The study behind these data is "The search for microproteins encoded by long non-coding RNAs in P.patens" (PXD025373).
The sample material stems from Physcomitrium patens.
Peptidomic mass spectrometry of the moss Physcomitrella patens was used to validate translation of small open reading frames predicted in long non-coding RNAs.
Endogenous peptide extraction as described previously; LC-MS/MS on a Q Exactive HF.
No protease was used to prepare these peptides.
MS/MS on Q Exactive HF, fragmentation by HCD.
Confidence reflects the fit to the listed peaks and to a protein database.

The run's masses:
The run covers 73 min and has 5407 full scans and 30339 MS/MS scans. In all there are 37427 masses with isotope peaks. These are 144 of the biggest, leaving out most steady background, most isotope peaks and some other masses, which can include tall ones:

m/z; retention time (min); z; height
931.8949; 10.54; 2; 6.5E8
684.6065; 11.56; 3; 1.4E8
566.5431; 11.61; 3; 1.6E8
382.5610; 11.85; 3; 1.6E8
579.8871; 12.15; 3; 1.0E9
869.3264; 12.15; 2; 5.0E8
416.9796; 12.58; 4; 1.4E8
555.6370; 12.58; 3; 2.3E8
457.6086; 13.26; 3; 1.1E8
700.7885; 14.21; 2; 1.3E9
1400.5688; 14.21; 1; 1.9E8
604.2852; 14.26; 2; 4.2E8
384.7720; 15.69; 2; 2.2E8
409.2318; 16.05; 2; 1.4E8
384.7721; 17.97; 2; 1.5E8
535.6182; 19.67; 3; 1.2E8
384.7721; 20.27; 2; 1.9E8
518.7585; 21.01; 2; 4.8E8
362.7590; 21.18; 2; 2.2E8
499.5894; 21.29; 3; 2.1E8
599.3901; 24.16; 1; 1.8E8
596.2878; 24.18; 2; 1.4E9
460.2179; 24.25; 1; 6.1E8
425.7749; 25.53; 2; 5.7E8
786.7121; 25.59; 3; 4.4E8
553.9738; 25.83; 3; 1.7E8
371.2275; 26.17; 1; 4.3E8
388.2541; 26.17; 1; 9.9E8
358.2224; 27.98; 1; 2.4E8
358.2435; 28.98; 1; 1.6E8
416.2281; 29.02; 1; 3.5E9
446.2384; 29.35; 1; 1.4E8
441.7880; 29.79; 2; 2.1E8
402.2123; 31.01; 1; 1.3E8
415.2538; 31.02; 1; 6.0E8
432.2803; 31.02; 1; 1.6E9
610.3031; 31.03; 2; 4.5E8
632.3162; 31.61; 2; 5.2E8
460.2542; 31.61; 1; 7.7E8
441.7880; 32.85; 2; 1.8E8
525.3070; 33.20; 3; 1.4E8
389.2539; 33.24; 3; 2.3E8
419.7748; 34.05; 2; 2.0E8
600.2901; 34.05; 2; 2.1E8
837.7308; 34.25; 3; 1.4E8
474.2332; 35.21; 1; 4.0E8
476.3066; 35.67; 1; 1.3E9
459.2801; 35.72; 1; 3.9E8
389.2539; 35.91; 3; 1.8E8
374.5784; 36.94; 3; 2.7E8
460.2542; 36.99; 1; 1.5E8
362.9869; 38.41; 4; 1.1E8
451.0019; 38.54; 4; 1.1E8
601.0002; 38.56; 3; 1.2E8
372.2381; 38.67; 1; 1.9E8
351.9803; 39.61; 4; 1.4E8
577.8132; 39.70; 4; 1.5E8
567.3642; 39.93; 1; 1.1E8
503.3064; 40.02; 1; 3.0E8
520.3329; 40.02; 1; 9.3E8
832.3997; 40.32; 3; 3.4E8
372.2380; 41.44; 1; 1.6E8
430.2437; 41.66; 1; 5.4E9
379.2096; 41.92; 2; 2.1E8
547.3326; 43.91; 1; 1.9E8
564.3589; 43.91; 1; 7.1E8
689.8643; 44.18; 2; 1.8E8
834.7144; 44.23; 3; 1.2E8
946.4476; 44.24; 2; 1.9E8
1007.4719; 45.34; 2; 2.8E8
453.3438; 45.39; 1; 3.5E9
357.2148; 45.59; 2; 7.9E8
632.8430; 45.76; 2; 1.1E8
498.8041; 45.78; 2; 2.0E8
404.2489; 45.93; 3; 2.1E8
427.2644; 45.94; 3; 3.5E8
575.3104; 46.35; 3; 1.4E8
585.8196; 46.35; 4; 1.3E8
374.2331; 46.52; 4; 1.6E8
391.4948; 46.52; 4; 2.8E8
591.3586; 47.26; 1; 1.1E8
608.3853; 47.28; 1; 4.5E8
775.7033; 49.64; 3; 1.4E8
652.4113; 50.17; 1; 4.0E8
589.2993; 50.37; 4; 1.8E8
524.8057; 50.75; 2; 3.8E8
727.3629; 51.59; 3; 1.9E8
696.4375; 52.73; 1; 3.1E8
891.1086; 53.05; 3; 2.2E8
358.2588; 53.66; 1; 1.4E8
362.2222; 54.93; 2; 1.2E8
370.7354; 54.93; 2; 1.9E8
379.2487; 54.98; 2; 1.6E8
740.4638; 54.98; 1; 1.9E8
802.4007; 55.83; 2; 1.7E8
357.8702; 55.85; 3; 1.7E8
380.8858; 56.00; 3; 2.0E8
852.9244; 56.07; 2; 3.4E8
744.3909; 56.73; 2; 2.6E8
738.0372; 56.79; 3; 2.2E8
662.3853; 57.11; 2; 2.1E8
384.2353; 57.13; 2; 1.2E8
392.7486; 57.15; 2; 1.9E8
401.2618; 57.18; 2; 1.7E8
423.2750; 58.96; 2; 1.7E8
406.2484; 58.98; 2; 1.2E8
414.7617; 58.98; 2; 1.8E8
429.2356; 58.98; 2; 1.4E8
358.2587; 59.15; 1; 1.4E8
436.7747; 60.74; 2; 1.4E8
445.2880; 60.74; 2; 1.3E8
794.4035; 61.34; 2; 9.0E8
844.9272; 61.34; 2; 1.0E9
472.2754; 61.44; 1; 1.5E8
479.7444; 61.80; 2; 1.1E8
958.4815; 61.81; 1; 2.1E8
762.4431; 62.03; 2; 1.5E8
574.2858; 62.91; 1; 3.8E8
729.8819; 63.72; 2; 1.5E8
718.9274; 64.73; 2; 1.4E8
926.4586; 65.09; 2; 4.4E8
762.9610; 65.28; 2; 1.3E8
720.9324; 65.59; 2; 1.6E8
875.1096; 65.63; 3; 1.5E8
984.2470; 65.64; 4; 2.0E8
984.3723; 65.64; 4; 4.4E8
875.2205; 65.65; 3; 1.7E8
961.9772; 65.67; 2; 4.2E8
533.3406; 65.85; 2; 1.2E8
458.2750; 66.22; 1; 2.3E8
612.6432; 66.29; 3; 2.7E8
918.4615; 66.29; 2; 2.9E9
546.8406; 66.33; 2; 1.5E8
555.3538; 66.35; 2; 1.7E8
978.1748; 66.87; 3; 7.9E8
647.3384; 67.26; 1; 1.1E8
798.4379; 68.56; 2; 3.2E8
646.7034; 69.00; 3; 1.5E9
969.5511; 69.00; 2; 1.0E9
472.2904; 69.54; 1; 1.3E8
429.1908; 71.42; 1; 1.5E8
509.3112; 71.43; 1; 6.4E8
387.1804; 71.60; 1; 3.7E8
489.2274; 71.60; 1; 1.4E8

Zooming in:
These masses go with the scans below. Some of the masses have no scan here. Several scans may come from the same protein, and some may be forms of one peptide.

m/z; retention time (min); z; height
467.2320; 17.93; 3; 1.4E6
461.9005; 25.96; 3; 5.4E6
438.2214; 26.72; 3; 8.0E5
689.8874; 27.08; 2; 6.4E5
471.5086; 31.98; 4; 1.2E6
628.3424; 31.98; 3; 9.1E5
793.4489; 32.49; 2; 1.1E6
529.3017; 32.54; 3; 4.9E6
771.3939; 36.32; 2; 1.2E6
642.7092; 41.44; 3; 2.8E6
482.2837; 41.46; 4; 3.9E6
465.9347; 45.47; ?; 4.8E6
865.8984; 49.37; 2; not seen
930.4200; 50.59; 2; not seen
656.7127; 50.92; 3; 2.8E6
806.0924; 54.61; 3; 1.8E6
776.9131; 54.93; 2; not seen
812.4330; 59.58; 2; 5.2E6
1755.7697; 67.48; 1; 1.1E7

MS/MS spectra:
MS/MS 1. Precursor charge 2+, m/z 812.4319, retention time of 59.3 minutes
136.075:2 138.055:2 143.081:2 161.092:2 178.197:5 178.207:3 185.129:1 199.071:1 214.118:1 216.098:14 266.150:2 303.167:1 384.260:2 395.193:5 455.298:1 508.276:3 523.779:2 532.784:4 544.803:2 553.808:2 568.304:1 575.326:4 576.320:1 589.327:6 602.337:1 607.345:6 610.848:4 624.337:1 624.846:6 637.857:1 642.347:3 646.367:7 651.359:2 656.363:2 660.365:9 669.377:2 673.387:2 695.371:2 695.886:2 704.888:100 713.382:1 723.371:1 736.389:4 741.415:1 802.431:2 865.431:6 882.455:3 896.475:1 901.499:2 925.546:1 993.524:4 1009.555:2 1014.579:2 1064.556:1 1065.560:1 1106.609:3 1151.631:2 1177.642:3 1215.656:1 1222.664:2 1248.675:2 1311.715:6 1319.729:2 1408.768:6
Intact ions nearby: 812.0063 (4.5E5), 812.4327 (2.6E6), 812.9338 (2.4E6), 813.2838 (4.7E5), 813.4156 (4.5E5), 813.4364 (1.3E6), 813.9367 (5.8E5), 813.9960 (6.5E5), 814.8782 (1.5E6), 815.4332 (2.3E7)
Annotated peaks:
| m/z | ion |
|---|---|
| 704.888 | y14++ |
| 216.098 | b2 |
| 607.345 | int PPAELV |
| 1408.768 | y14 |
| 1311.715 | y13 |
| 395.193 | int PPAE |
| 508.276 | int PPAEL |
| 802.431 | y8 |
| 266.150 | int PPA |
| 901.499 | y9 |
| 673.387 | y7 |
| 161.092 | y2 |
| 695.886 | y14-H2O++ |
| 656.363 | y13++ |
| 143.081 | y2-H2O |
| 695.371 | a7 |
| 1014.579 | y10 |
| 384.260 | int KIAA |
| 723.371 | b7 |
| 303.167 | y4 |
| 185.129 | int IA |
| 199.071 | b2-NH3 |
| 214.118 | y3-H2O |
Proposed peptide: TNPPAELVEEKIAAAA (almost certain)
Source protein: Glycine cleavage system P protein (LOC112278523, A0A2K1IAR7)

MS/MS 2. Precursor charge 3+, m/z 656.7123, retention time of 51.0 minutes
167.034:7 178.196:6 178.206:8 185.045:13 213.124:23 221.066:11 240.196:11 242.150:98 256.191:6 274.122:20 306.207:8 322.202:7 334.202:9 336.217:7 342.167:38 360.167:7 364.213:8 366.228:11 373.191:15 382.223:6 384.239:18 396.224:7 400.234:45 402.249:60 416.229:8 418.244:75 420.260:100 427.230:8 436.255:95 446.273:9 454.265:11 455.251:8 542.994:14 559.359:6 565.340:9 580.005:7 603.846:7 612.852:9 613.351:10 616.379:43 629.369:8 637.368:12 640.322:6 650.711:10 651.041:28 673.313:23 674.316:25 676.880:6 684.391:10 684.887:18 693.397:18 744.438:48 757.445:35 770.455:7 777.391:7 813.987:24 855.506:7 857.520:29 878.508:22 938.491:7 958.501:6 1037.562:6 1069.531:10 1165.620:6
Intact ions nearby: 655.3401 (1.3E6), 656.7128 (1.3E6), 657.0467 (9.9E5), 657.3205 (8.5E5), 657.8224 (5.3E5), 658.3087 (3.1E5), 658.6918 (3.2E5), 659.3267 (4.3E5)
Annotated peaks:
| m/z | ion |
|---|---|
| 420.260 | y8-H2O++ |
| 242.150 | int LQ |
| 744.438 | y7 |
| 616.379 | y6 |
| 342.167 | b3 |
| 757.445 | y14++ |
| 857.520 | y8 |
| 651.041 | prec-NH3+++ |
| 813.987 | y15++ |
| 213.124 | b2 |
| 878.508 | y16++ |
| 684.887 | y13-NH3++ |
| 693.397 | y13++ |
| 542.994 | y15+++ |
| 650.711 | prec-H2O+++ |
| 613.351 | b11++ isotope |
| 684.391 | y13-H2O++ |
| 565.340 | y11++ |
| 612.852 | b11++ |
| 446.273 | y4 |
| 629.369 | y12++ |
| 455.251 | b4 |
| 364.213 | y7-NH3++ |
| 603.846 | b11-H2O++ |
| 676.880 | b12++ |
| 559.359 | y5 |
Proposed peptide: (ac)-GIELKQQGSKLQGLSALR (almost certain)
Source protein: Probable ATP-dependent 6-phosphofructokinase (LOC112274296, A9T573)

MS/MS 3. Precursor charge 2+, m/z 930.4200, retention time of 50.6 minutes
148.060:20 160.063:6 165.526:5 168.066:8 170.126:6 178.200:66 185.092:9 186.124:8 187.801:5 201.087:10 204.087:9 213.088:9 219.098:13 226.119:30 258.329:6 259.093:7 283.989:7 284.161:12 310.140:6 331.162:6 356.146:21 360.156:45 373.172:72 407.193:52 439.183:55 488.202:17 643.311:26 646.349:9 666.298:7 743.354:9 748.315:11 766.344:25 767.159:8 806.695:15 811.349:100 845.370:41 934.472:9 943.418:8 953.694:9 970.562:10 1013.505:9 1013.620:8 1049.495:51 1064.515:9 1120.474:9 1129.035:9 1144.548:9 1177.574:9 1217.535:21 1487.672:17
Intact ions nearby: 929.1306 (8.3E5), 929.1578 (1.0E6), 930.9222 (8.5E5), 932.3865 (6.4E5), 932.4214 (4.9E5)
Annotated peaks:
| m/z | ion |
|---|---|
| 811.349 | y7 |
| 373.172 | y3 |
| 439.183 | int DPPE |
| 407.193 | int DPPP |
| 1049.495 | b10 |
| 360.156 | int PFD |
| 226.119 | int PQ |
| 643.311 | b6 |
| 1217.535 | y11 |
| 356.146 | y3-NH3 |
| 148.060 | y1 |
| 488.202 | y4 |
| 1487.672 | b14 |
| 284.161 | b3 |
| 185.092 | b2 |
| 213.088 | int DP |
| 1120.474 | y10 |
| 934.472 | b9 |
| 259.093 | y2-NH3 |
| 310.140 | int DPP |
Proposed peptide: SPVPFDPPPDPPEDPQE (almost certain)
Source protein: Mesoderm development candidate 2 (LOC112291026, A0A2K1JG51)

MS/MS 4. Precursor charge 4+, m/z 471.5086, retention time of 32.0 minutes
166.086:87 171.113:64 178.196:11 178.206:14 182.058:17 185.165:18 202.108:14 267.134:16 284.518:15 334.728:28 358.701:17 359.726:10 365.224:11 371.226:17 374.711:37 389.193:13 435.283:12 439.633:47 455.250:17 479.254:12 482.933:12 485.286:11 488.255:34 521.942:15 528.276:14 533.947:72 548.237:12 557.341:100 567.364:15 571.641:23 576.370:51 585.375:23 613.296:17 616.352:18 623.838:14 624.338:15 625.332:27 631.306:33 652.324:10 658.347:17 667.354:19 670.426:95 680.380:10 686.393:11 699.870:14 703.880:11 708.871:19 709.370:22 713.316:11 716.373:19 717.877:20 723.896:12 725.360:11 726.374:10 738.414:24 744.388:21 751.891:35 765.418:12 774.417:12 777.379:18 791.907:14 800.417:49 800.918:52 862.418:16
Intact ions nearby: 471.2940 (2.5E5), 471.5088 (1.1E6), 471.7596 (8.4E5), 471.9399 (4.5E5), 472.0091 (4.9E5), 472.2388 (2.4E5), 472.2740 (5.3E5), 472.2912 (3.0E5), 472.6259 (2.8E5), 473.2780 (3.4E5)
Annotated peaks:
| m/z | ion |
|---|---|
| 166.086 | y1 |
| 533.947 | y14+++ |
| 171.113 | b2 |
| 800.918 | y14++ isotope |
| 800.417 | y14++ |
| 751.891 | y13++ |
| 488.255 | y8++ |
| 625.332 | int PAKNVD |
| 571.641 | y15+++ |
| 716.373 | y12++ |
| 862.418 | y7 |
| 267.134 | y2 |
| 791.907 | y14-NH3++ |
| 479.254 | y8-H2O++ |
| 725.360 | y6 |
| 652.324 | y11++ |
Proposed peptide: AVLPAKNVDLHRSQSTF (almost certain)
Source protein: Uncharacterized protein (LOC112278182, A0A7I4CTG9)

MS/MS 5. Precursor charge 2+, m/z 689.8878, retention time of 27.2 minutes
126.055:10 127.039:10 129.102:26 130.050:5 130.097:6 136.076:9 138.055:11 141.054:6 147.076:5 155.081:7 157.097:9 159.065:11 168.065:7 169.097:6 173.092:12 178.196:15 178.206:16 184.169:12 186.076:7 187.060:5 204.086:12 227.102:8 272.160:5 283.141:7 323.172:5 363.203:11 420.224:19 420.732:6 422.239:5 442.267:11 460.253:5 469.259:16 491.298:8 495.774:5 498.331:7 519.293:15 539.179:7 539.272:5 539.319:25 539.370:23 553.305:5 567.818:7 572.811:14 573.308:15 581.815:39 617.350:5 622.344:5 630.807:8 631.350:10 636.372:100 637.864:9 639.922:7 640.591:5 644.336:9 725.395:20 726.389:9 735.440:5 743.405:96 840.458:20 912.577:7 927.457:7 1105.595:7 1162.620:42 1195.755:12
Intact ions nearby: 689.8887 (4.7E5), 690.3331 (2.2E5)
Annotated peaks:
| m/z | ion |
|---|---|
| 636.372 | y7 |
| 743.405 | b7 |
| 1162.620 | b12 |
| 581.815 | b12++ |
| 129.102 | int GV-CO |
| 539.319 | y6 |
| 840.458 | b8 |
| 725.395 | b7-H2O |
| 420.224 | int PPPAG |
| 469.259 | b9++ |
| 573.308 | b12-H2O++ isotope |
| 519.293 | int PPPAGV |
| 572.811 | b12-H2O++ |
| 173.092 | b2 |
| 363.203 | b7-H2O++ |
| 442.267 | y5 |
| 631.350 | b13++ |
| 157.097 | int GV |
| 644.336 | b6 |
| 283.141 | b3-H2O |
| 1105.595 | b11 |
| 155.081 | b2-H2O |
| 420.732 | b8++ |
| 169.097 | int PA |
| 323.172 | int PPAG |
| 622.344 | b13-H2O++ |
| 460.253 | b9-H2O++ |
| 422.239 | int PPAGV |
| 553.305 | b11++ |
| 735.440 | y8 |
Proposed peptide: ATQTNKVPPPAGVV (almost certain)
Source protein: EGF-like domain-containing protein (LOC112280696, A0A2K1L6N7)

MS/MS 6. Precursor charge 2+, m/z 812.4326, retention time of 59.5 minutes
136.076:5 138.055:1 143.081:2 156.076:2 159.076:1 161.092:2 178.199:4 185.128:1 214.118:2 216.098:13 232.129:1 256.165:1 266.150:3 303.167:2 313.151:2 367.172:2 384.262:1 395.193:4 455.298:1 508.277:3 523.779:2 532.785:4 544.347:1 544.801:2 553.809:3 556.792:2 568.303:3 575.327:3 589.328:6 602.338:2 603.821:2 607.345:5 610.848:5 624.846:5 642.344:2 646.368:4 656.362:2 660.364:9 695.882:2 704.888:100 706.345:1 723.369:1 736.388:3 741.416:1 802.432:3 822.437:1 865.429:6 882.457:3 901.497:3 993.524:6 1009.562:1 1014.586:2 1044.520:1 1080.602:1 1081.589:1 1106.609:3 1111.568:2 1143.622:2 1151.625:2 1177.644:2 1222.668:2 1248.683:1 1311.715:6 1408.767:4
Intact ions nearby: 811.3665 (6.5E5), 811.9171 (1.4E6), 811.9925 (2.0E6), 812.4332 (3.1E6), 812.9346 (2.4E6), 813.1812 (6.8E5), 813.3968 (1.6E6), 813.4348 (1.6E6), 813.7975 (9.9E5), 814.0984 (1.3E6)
The same precursor as scan 1 and at about the same time. Shared peaks include scan 1's y4, y8, y9, y10, y13, y13++, y14 and y14++.
Annotated peaks:
| m/z | ion |
|---|---|
| 704.888 | y14++ |
| 216.098 | b2 |
| 1311.715 | y13 |
| 607.345 | int PPAELV |
| 395.193 | int PPAE |
| 1408.767 | y14 |
| 901.497 | y9 |
| 508.277 | int PPAEL |
| 802.432 | y8 |
| 266.150 | int PPA |
| 313.151 | b3 |
| 656.362 | y13++ |
| 161.092 | y2 |
| 1143.622 | y11 |
| 303.167 | y4 |
| 143.081 | y2-H2O |
| 1014.586 | y10 |
| 214.118 | y3-H2O |
| 695.882 | y14-H2O++ |
| 822.437 | b8 |
| 185.128 | int IA |
| 384.262 | int KIAA |
| 706.345 | b7-NH3 |
| 723.369 | b7 |
| 544.347 | y6 |
| 232.129 | y3 |
| 256.165 | int IAA |
Proposed peptide: TNPPAELVEEKIAAAA (almost certain)
Source protein: Glycine cleavage system P protein (LOC112278523, A0A2K1IAR7)

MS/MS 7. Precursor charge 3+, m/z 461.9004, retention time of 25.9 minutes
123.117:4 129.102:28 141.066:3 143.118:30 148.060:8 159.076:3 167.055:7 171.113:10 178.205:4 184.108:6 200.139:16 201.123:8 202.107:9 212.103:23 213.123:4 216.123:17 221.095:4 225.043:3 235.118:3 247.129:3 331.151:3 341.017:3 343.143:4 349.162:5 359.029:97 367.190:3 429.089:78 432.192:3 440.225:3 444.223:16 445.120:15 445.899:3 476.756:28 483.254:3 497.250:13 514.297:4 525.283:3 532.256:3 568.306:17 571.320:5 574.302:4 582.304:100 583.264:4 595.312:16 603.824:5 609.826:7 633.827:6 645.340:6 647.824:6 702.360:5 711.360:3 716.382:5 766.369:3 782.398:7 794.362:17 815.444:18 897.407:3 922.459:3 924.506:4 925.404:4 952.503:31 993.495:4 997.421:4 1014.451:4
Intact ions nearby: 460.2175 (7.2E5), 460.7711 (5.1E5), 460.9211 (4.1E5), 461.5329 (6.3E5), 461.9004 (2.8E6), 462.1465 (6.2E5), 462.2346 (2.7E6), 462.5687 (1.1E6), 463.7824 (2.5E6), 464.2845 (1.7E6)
Annotated peaks:
| m/z | ion |
|---|---|
| 582.304 | b12++ |
| 952.503 | b10 |
| 143.118 | a2 |
| 476.756 | b10++ |
| 815.444 | b9 |
| 171.113 | b2 |
| 647.824 | b13++ |
| 702.360 | b8 |
| 571.320 | b7 |
| 349.162 | int HPN |
| 221.095 | y2 |
| 343.143 | int PNM |
| 997.421 | y10-NH3 |
| 924.506 | a10 |
| 514.297 | b6 |
| 1014.451 | y10 |
| 432.192 | y4 |
| 525.283 | b11++ |
Proposed peptide: GIAKGSGMIHPNMA (almost certain)
Source protein: Arginine biosynthesis bifunctional protein ArgJ, chloroplastic (PHYPADRAFT_213576, A9SLE5)

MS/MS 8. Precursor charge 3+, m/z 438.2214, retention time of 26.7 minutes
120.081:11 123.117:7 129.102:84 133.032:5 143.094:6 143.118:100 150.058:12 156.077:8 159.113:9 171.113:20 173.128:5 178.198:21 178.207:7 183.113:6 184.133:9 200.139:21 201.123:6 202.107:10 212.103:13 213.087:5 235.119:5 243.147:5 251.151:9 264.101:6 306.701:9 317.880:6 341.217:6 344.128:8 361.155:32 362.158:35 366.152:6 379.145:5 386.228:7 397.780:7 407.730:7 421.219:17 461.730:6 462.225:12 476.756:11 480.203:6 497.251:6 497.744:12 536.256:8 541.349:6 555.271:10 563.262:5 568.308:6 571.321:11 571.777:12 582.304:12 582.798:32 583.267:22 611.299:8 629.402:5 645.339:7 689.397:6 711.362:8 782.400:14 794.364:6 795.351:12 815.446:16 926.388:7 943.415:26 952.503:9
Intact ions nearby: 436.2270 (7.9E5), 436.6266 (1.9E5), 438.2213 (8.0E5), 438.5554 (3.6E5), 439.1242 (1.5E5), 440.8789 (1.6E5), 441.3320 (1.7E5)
Compared with scan 7, the neutral mass is about 71.04 Da lighter. Recurring here: scan 7's b2, b7, b9, b10, b10++ and b12++. Moved by the same mass: scan 7's y2 to 150.058 (y1 here), y4 to 361.155 (y3 here), y10 to 943.415 (y9 here).
Annotated peaks:
| m/z | ion |
|---|---|
| 143.118 | a2 |
| 361.155 | y3 |
| 943.415 | y9 |
| 171.113 | b2 |
| 815.446 | b9 |
| 150.058 | y1 |
| 571.777 | y11++ |
| 582.304 | b12++ |
| 571.321 | b7 |
| 476.756 | b10++ |
| 952.503 | b10 |
| 536.256 | y10++ |
| 344.128 | y3-NH3 |
| 611.299 | y5 |
| 926.388 | y9-NH3 |
| 480.203 | y4-H2O |
| 264.101 | y2 |
| 563.262 | y11-NH3++ |
Proposed peptide: GIAKGSGMIHPNM (almost certain)
Source protein: Arginine biosynthesis bifunctional protein ArgJ, chloroplastic (PHYPADRAFT_213576, A9SLE5)

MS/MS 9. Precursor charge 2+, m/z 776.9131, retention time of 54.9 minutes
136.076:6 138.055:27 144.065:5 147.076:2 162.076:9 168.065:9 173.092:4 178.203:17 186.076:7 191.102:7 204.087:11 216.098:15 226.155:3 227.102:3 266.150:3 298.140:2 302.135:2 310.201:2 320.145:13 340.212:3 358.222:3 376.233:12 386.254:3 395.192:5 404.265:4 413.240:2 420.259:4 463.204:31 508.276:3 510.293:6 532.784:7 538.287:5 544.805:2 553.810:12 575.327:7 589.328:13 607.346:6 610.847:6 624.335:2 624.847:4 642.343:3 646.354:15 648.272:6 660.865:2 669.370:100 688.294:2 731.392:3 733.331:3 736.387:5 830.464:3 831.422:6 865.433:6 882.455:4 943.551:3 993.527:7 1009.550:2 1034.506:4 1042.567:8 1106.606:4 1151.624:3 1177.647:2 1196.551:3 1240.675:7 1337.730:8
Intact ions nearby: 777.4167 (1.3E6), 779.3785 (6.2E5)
Compared with scan 1, this peptide measures about 71.04 Da lighter. Shared peaks include scan 1's b2. Moved by the same mass: scan 1's y8 to 731.392 (y7 here), y9 to 830.464 (y8 here), y10 to 943.551 (y9 here), y13 to 1240.675 (y12 here), y14 to 1337.730 (y13 here).
Annotated peaks:
| m/z | ion |
|---|---|
| 669.370 | y13++ |
| 216.098 | b2 |
| 1337.730 | y13 |
| 1240.675 | y12 |
| 607.346 | int PPAELV |
| 510.293 | int PAELV |
| 395.192 | int PPAE |
| 731.392 | y7 |
| 830.464 | y8 |
| 266.150 | int PPA |
| 508.276 | int PPAEL |
| 943.551 | y9 |
| 413.240 | int AELV |
| 298.140 | int PAE |
Proposed peptide: TNPPAELVEEKIAAA (highly likely)
Source protein: Glycine cleavage system P protein (LOC112278523, A0A2K1IAR7)

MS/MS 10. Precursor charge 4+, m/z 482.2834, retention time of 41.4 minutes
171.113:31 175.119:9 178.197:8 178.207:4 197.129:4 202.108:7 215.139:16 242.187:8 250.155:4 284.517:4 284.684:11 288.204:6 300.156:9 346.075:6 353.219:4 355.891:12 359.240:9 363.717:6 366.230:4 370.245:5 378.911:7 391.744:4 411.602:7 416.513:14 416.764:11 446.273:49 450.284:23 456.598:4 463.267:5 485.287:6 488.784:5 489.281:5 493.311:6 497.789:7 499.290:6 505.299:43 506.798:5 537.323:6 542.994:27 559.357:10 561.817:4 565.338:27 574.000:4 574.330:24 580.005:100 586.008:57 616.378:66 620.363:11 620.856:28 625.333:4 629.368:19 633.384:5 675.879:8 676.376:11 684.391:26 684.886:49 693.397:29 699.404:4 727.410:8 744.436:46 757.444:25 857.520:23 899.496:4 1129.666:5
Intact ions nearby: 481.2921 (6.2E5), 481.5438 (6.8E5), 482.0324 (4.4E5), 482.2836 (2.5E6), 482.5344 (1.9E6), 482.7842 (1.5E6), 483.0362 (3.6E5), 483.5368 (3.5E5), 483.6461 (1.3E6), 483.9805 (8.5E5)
Against scan 2, the neutral mass is about 42.01 Da lighter. The peaks in common include that scan's y6, y7, y8, y11++, y12++, y13++, y14++ and y15+++. Moved by the same mass: that scan's b2 to 171.113, b3 to 300.156.
Annotated peaks:
| m/z | ion |
|---|---|
| 616.378 | y6 |
| 586.008 | y16+++ |
| 684.886 | y13-NH3++ |
| 446.273 | y4 |
| 744.436 | y7 |
| 505.299 | y14+++ |
| 171.113 | b2 |
| 693.397 | y13++ |
| 620.856 | y12-NH3++ |
| 542.994 | y15+++ |
| 565.338 | y11++ |
| 684.391 | b13++ |
| 757.444 | y14++ |
| 857.520 | y8 |
| 629.368 | y12++ |
| 620.363 | y12-H2O++ |
| 676.376 | b13-NH3++ isotope |
| 559.357 | y5 |
| 359.240 | y3 |
| 300.156 | b3 |
| 175.119 | y1 |
| 242.187 | int LK |
| 675.879 | b13-NH3++ |
| 727.410 | y7-NH3 |
| 499.290 | int ELKQ |
| 363.717 | y7-H2O++ |
| 288.204 | y2 |
| 493.311 | y9++ |
| 370.245 | int LKQ |
| 1129.666 | y11 |
| 456.598 | b13+++ |
Proposed peptide: GIELKQQGSKLQGLSALR (almost certain)
Source protein: Probable ATP-dependent 6-phosphofructokinase (LOC112274296, A9T573)

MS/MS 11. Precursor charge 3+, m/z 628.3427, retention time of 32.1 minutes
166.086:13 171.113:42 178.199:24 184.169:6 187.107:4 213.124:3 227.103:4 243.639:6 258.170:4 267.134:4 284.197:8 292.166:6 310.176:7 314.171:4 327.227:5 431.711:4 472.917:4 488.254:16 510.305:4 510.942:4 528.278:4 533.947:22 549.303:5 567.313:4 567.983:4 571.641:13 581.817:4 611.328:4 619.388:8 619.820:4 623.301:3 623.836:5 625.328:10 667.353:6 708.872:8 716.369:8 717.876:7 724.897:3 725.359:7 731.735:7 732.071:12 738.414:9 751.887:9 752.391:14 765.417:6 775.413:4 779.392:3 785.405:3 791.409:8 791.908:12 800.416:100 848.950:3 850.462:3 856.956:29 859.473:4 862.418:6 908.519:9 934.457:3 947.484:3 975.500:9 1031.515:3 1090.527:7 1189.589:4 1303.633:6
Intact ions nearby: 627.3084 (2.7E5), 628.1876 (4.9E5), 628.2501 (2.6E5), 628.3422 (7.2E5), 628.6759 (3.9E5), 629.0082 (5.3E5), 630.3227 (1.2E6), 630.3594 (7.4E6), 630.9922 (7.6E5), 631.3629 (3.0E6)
The same neutral mass as scan 4, at another charge and at about the same time. The peaks in common include scan 4's y6, y7, y8++, y12++, y13++, y14++, y14+++ and y15+++.
Annotated peaks:
| m/z | ion |
|---|---|
| 800.416 | y14++ |
| 171.113 | b2 |
| 856.956 | y15++ |
| 533.947 | y14+++ |
| 488.254 | y8++ |
| 752.391 | y13++ isotope |
| 166.086 | y1 |
| 571.641 | y15+++ |
| 791.908 | y14-NH3++ |
| 625.328 | int PAKNVD |
| 751.887 | y13++ |
| 908.519 | b9 |
| 975.500 | y8 |
| 716.369 | y12++ |
| 791.409 | y14-H2O++ |
| 284.197 | b3 |
| 1090.527 | y9 |
| 725.359 | y6 |
| 862.418 | y7 |
| 1303.633 | y11 |
| 431.711 | y7++ |
| 267.134 | y2 |
| 859.473 | b16++ |
| 1189.589 | y10 |
| 510.305 | int PAKNV |
| 850.462 | b16-H2O++ |
Proposed peptide: AVLPAKNVDLHRSQSTF (almost certain)
Source protein: Uncharacterized protein (LOC112278182, A0A7I4CTG9)

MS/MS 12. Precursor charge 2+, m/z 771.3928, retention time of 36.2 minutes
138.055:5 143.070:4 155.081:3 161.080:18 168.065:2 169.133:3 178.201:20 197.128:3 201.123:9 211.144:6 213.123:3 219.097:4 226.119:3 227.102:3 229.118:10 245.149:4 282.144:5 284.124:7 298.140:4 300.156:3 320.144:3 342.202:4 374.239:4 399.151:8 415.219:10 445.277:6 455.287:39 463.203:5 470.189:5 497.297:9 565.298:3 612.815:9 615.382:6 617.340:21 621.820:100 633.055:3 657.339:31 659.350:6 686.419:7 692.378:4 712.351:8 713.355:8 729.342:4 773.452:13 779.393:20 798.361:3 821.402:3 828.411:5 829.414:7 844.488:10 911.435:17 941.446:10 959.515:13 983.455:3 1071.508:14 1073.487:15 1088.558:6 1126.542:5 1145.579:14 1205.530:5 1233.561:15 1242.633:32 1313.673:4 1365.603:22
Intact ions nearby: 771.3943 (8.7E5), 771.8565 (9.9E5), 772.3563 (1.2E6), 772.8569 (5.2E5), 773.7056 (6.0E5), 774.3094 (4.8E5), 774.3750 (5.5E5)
Annotated peaks:
| m/z | ion |
|---|---|
| 621.820 | y14++ |
| 1242.633 | y14 |
| 657.339 | y15++ |
| 1145.579 | y13 |
| 773.452 | y9 |
| 959.515 | y11 |
| 844.488 | y10 |
| 229.118 | b2 |
| 201.123 | a2 |
| 612.815 | y14-H2O++ |
| 399.151 | int PGED |
| 686.419 | y8 |
| 284.124 | int PGE |
| 615.382 | y7 |
| 1088.558 | y12 |
| 445.277 | y5 |
| 282.144 | b3-H2O |
| 470.189 | int PGEDA |
| 1313.673 | y15 |
| 374.239 | y4 |
| 226.119 | int APG |
| 300.156 | b3 |
| 155.081 | int PG |
Proposed peptide: EVAPGEDASAGIAGGLK (almost certain)
Source protein: Uncharacterized protein (LOC112295310, A0A2K1J1L5)
Likely co-fragmented peptide: DAKDAEVVPEAPVAE, charge 2, m/z 770.38; its peaks: y2 219.097, y4 415.219, y7 712.351, b7 729.342, b8 828.411

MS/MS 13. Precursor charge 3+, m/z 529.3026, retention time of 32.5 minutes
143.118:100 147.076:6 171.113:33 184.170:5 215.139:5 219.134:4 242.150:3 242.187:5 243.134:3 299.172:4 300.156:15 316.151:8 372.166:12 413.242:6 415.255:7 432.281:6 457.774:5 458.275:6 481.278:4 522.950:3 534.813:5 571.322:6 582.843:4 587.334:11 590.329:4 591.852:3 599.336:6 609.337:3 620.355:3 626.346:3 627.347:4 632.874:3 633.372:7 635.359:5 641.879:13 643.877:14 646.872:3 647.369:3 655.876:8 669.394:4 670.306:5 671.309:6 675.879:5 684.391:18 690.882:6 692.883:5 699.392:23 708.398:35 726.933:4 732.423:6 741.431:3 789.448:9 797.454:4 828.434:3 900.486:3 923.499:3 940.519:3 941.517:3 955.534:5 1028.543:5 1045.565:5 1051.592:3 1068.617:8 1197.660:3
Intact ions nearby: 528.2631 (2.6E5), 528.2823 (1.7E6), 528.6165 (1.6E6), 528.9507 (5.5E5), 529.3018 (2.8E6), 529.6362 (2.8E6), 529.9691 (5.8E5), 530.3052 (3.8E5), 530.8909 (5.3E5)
Relative to scan 10, this peptide measures about 340.22 Da lighter. Recurring here: scan 10's b2, b3 and b13++. Moved by the same mass, divided by the ion's charge: scan 10's y5 to 219.134 (y2 here), y11 to 789.448 (y8 here), y14++ to 587.334 (y11++ here).
Annotated peaks:
| m/z | ion |
|---|---|
| 143.118 | a2 |
| 708.398 | y13++ |
| 171.113 | b2 |
| 699.392 | y13-H2O++ |
| 684.391 | b13++ |
| 300.156 | b3 |
| 643.877 | y12++ |
| 587.334 | y11++ |
| 789.448 | y8 |
| 655.876 | b12++ |
| 413.242 | b4 |
| 732.423 | y7 |
| 215.139 | int IE-CO |
| 1028.543 | y10-NH3 |
| 675.879 | b13-NH3++ |
| 635.359 | y12-NH3++ |
| 242.187 | int LK |
| 1045.565 | y10 |
| 669.394 | b6 |
| 299.172 | int LQG |
| 797.454 | b7 |
| 582.843 | b11-H2O++ |
| 219.134 | y2 |
| 900.486 | y9-NH3 |
| 647.369 | b12-NH3++ |
| 242.150 | int LQ |
| 243.134 | int IE |
| 591.852 | b11++ |
| 923.499 | b9-H2O |
| 646.872 | b12-H2O++ |
| 1051.592 | b10-H2O |
Proposed peptide: GIELKQQGSKLQGLS (almost certain)
Source protein: Probable ATP-dependent 6-phosphofructokinase (LOC112274296, A9T573)

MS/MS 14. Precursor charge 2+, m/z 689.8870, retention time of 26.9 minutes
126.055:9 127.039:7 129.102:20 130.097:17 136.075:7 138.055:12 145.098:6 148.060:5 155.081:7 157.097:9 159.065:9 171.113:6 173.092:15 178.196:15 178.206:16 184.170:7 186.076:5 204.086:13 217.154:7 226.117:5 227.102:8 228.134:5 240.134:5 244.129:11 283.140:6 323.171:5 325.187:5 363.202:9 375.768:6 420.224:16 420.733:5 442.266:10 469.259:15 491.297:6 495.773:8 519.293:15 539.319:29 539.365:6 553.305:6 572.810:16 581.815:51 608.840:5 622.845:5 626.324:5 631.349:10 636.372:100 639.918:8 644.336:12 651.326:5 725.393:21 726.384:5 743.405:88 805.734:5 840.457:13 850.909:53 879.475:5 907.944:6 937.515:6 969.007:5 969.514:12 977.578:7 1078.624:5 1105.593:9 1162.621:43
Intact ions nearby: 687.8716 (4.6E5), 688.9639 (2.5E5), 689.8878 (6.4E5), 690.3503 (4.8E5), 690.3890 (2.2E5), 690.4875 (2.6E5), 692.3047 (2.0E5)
Same precursor as scan 5 and at about the same time. The peaks in common include scan 5's b11, b11++, b12, b12++, b13++, y5, y6 and y7.
Annotated peaks:
| m/z | ion |
|---|---|
| 636.372 | y7 |
| 743.405 | b7 |
| 581.815 | b12++ |
| 1162.621 | b12 |
| 539.319 | y6 |
| 725.393 | b7-H2O |
| 129.102 | int GV-CO |
| 572.810 | b12-H2O++ |
| 420.224 | int PPPAG |
| 469.259 | b9++ |
| 519.293 | int PPPAGV |
| 173.092 | b2 |
| 840.457 | b8 |
| 644.336 | b6 |
| 442.266 | y5 |
| 631.349 | b13++ |
| 1105.593 | b11 |
| 363.202 | b7-H2O++ |
| 157.097 | int GV |
| 217.154 | y2 |
| 977.578 | y10 |
| 155.081 | b2-H2O |
| 283.140 | b3-H2O |
| 937.515 | b9 |
| 145.098 | a2 |
| 553.305 | b11++ |
| 325.187 | int PAGV |
| 626.324 | b6-H2O |
| 1078.624 | y11 |
| 726.384 | b7-NH3 |
| 323.171 | int PPAG |
| 226.117 | int PAG |
| 420.733 | b8++ |
| 228.134 | int AGV |
Proposed peptide: ATQTNKVPPPAGVV (almost certain)
Source protein: EGF-like domain-containing protein (LOC112280696, A0A2K1L6N7)

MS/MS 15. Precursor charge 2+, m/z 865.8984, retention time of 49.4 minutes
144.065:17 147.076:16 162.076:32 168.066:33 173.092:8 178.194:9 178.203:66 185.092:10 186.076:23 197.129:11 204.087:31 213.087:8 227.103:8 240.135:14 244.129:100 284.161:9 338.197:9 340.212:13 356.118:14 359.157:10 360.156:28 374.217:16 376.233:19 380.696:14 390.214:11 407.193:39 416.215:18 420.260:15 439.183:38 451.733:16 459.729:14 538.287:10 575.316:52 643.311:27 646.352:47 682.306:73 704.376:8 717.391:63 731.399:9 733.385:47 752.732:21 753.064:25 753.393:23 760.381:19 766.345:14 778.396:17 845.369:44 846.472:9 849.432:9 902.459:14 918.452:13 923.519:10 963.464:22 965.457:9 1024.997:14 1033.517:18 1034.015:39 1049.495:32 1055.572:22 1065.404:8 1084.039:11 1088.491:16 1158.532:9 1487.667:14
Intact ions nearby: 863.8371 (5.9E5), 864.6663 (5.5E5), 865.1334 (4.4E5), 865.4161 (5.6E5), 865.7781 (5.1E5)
Against scan 3, the neutral mass is about 129.04 Da lighter. Shared peaks include that scan's b2, b3, b6, b10 and b14. Shifted by that mass: that scan's y3 to 244.129 (y2 here), y4 to 359.157 (y3 here), y7 to 682.306 (y6 here), y11 to 1088.491 (y10 here).
Annotated peaks:
| m/z | ion |
|---|---|
| 244.129 | y2 |
| 682.306 | y6 |
| 407.193 | int DPPP |
| 439.183 | int DPPE |
| 1049.495 | b10 |
| 360.156 | int PFD |
| 643.311 | b6 |
| 1088.491 | y10 |
| 147.076 | y1 |
| 1487.667 | b14 |
| 359.157 | y3 |
| 185.092 | b2 |
| 284.161 | b3 |
| 227.103 | y2-NH3 |
Proposed peptide: SPVPFDPPPDPPEDPQ (highly likely)
Source protein: Mesoderm development candidate 2 (LOC112291026, A0A2K1JG51)

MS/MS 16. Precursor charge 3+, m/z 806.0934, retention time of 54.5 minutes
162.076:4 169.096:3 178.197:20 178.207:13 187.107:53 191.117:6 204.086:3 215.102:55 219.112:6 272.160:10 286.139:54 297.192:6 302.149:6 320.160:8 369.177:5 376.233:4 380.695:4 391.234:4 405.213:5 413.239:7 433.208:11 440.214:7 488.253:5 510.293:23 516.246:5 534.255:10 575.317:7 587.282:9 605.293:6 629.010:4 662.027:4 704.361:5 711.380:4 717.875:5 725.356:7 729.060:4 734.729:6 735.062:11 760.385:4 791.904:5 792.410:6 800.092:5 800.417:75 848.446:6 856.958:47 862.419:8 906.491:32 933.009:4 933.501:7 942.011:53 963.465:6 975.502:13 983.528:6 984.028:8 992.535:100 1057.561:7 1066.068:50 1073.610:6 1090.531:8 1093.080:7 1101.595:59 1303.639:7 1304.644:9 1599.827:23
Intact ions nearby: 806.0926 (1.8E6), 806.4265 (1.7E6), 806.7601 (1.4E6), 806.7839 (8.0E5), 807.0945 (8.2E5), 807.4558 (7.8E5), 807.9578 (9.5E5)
Against scan 11, this peptide measures about 533.25 Da heavier. The peaks in common include that scan's y6, y7, y8, y8++, y9, y11, y14++ and y15++. Moved by the same mass: that scan's b2 to 704.361 (b7 here).
Annotated peaks:
| m/z | ion |
|---|---|
| 992.535 | y18++ |
| 800.417 | y14++ |
| 1101.595 | y20++ |
| 215.102 | b2 |
| 286.139 | b3 |
| 942.011 | y17++ |
| 187.107 | a2 |
| 1066.068 | y19++ |
| 856.958 | y15++ |
| 906.491 | y16++ |
| 1599.827 | y14 |
| 975.502 | y8 |
| 433.208 | b4 |
| 735.062 | y20+++ isotope |
| 272.160 | int TAV |
| 534.255 | b5 |
| 1304.644 | y11 isotope |
| 587.282 | b6-H2O |
| 862.419 | y7 |
| 984.028 | y18-NH3++ |
| 1090.531 | y9 |
| 320.160 | int AFT |
| 1093.080 | y20-NH3++ |
| 1303.639 | y11 |
| 725.356 | y6 |
| 933.501 | y17-NH3++ |
| 1057.561 | y19-NH3++ |
| 297.192 | int PAK |
| 605.293 | b6 |
| 191.117 | int AF-CO |
| 219.112 | int AF |
| 734.729 | y20+++ |
| 302.149 | int AFT-H2O |
| 792.410 | y14-NH3++ isotope |
| 848.446 | y15-NH3++ |
| 983.528 | y18-H2O++ |
| 791.904 | y14-NH3++ |
| 405.213 | a4 |
| 704.361 | b7 |
| 516.246 | b5-H2O |
| 488.253 | y8++ |
| 800.092 | prec-H2O+++ |
| 933.009 | y17-H2O++ |
| 169.096 | int PA |
Proposed peptide: DVAFTAVLPAKNVDLHRSQSTF (almost certain)
Source protein: Uncharacterized protein (LOC112278182, A0A7I4CTG9)

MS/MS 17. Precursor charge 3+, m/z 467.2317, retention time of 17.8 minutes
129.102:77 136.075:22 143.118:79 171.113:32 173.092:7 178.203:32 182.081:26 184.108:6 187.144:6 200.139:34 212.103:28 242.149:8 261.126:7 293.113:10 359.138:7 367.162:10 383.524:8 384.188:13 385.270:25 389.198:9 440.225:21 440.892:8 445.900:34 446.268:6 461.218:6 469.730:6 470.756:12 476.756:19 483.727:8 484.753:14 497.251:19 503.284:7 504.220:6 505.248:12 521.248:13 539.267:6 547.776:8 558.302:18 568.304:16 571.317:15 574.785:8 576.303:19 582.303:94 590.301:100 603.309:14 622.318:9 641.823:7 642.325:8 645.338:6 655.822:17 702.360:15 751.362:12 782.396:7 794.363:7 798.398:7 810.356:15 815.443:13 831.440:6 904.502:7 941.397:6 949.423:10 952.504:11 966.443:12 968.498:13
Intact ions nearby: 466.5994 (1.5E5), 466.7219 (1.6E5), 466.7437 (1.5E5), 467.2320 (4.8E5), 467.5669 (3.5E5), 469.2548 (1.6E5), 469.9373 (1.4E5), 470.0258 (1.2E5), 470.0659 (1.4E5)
Compared with scan 7, this peptide measures about 15.99 Da heavier. Recurring here: scan 7's b2, b7, b8, b9, b10, b10++ and b12++. Shifted by that mass, divided by the ion's charge: scan 7's b13++ to 655.822.
Annotated peaks:
| m/z | ion |
|---|---|
| 582.303 | b12++ |
| 143.118 | a2 |
| 445.900 | prec-CH4SO+++ |
| 171.113 | b2 |
| 476.756 | b10++ |
| 655.822 | b13++ |
| 702.360 | b8 |
| 571.317 | b7 |
| 384.188 | y4-CH4SO |
| 815.443 | b9 |
| 521.248 | y5-CH4SO |
| 966.443 | y10-CH4SO |
| 952.504 | b10 |
| 242.149 | b3 |
| 359.138 | int PNM(ox) |
| 173.092 | y2-CH4SO |
Proposed peptide: GIAKGSGMIHPNM(ox)A (highly likely); else GIAKGSGM(ox)IHPNMA (less likely)
Same sequence; the site is what is uncertain.
Source protein: Arginine biosynthesis bifunctional protein ArgJ, chloroplastic (PHYPADRAFT_213576, A9SLE5)

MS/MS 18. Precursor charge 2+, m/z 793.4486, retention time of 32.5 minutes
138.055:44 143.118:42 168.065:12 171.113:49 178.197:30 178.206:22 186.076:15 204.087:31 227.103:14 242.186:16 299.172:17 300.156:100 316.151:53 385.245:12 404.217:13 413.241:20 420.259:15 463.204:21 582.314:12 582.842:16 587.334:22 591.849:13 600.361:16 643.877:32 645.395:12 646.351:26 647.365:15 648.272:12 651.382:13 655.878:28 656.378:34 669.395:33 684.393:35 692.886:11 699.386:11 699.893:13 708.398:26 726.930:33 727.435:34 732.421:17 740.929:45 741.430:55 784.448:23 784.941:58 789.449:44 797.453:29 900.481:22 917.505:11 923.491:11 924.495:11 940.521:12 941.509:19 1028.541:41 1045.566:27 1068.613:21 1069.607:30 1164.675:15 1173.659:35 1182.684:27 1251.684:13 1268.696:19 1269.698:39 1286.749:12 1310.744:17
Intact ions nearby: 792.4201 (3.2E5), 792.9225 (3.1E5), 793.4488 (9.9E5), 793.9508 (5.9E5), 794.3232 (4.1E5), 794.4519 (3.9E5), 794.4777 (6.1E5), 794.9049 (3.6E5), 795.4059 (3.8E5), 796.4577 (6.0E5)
Same neutral mass as scan 13, in a different charge state and at about the same time. The peaks in common include that scan's b12++, b13++, y7, y8, y10, y11++, y12++ and y13++.
Annotated peaks:
| m/z | ion |
|---|---|
| 300.156 | b3 |
| 784.941 | prec-NH3++ |
| 741.430 | b14++ isotope |
| 171.113 | b2 |
| 740.929 | b14++ |
| 789.449 | y8 |
| 143.118 | a2 |
| 1028.541 | y10-NH3 |
| 684.393 | b13++ |
| 1173.659 | y11 |
| 656.378 | b12++ isotope |
| 669.395 | b6 |
| 643.877 | y12++ |
| 1069.607 | b10 |
| 797.453 | b7 |
| 655.878 | b12++ |
| 1182.684 | b11 |
| 1045.566 | y10 |
| 708.398 | y13++ |
| 784.448 | prec-H2O++ |
| 900.481 | y9-NH3 |
| 587.334 | y11++ |
| 413.241 | b4 |
| 941.509 | b9 |
| 732.421 | y7 |
| 299.172 | int LQG |
| 1310.744 | b12 |
| 242.186 | int LK |
| 582.842 | b11-H2O++ |
| 647.365 | b12-NH3++ |
| 1164.675 | b11-H2O |
| 591.849 | b11++ |
| 651.382 | b6-H2O |
| 699.893 | y13-H2O++ isotope |
| 404.217 | y4 |
| 645.395 | y6 |
| 385.245 | a4 |
| 1286.749 | y12 |
| 917.505 | y9 |
| 924.495 | b9-H2O isotope |
| 699.386 | y13-H2O++ |
| 923.491 | b9-H2O |
Proposed peptide: GIELKQQGSKLQGLS (almost certain)
Source protein: Probable ATP-dependent 6-phosphofructokinase (LOC112274296, A9T573)

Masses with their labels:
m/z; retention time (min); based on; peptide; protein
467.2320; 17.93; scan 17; GIAKGSGMIHPNM(ox)A (site uncertain); PHYPADRAFT_213576
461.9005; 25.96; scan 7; GIAKGSGMIHPNMA; PHYPADRAFT_213576
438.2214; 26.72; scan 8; GIAKGSGMIHPNM; PHYPADRAFT_213576
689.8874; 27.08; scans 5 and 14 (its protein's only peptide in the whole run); ATQTNKVPPPAGVV; EGF-like domain-containing protein (A0A2K1L6N7) (rests on one peptide)
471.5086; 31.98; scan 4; AVLPAKNVDLHRSQSTF; Uncharacterized protein (A0A7I4CTG9)
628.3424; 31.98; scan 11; AVLPAKNVDLHRSQSTF; Uncharacterized protein (A0A7I4CTG9)
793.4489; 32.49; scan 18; GIELKQQGSKLQGLS; Probable ATP-dependent 6-phosphofructokinase (A9T573)
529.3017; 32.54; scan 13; GIELKQQGSKLQGLS; Probable ATP-dependent 6-phosphofructokinase (A9T573)
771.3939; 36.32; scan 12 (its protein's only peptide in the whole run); EVAPGEDASAGIAGGLK; Uncharacterized protein (A0A2K1J1L5) (rests on one peptide)
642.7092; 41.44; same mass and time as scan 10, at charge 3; GIELKQQGSKLQGLSALR; Probable ATP-dependent 6-phosphofructokinase (A9T573)
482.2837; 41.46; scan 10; GIELKQQGSKLQGLSALR; Probable ATP-dependent 6-phosphofructokinase (A9T573)
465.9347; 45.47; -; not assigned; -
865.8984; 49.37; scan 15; SPVPFDPPPDPPEDPQ; Mesoderm development candidate 2 (A0A2K1JG51)
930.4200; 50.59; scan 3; SPVPFDPPPDPPEDPQE; Mesoderm development candidate 2 (A0A2K1JG51)
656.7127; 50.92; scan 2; (ac)-GIELKQQGSKLQGLSALR; Probable ATP-dependent 6-phosphofructokinase (A9T573)
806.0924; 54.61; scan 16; DVAFTAVLPAKNVDLHRSQSTF; Uncharacterized protein (A0A7I4CTG9)
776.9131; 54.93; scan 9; TNPPAELVEEKIAAA; Glycine cleavage system P protein (A0A2K1IAR7)
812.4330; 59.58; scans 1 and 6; TNPPAELVEEKIAAAA; Glycine cleavage system P protein (A0A2K1IAR7)
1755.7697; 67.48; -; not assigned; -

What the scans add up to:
- Scans 1, 6 and 9: 2 peptides of Glycine cleavage system P protein (LOC112278523, A0A2K1IAR7). These scans cover residues 1023-1038 of its 1038 residues.
- Scans 2, 10, 13 and 18: 2 peptides of Probable ATP-dependent 6-phosphofructokinase (LOC112274296, A9T573). These scans cover residues 2-19 of its 613 residues.
- Scans 3 and 15: 2 peptides of Mesoderm development candidate 2 (LOC112291026, A0A2K1JG51). These scans cover residues 58-74 of its 215 residues.
- Scans 4, 11 and 16: 2 peptides of Uncharacterized protein (LOC112278182, A0A7I4CTG9). These scans cover residues 124-145 of its 145 residues.
- Scans 7, 8 and 17: 2 peptides of Arginine biosynthesis bifunctional protein ArgJ, chloroplastic (PHYPADRAFT_213576, A9SLE5). These scans cover residues 287-300 of its 520 residues.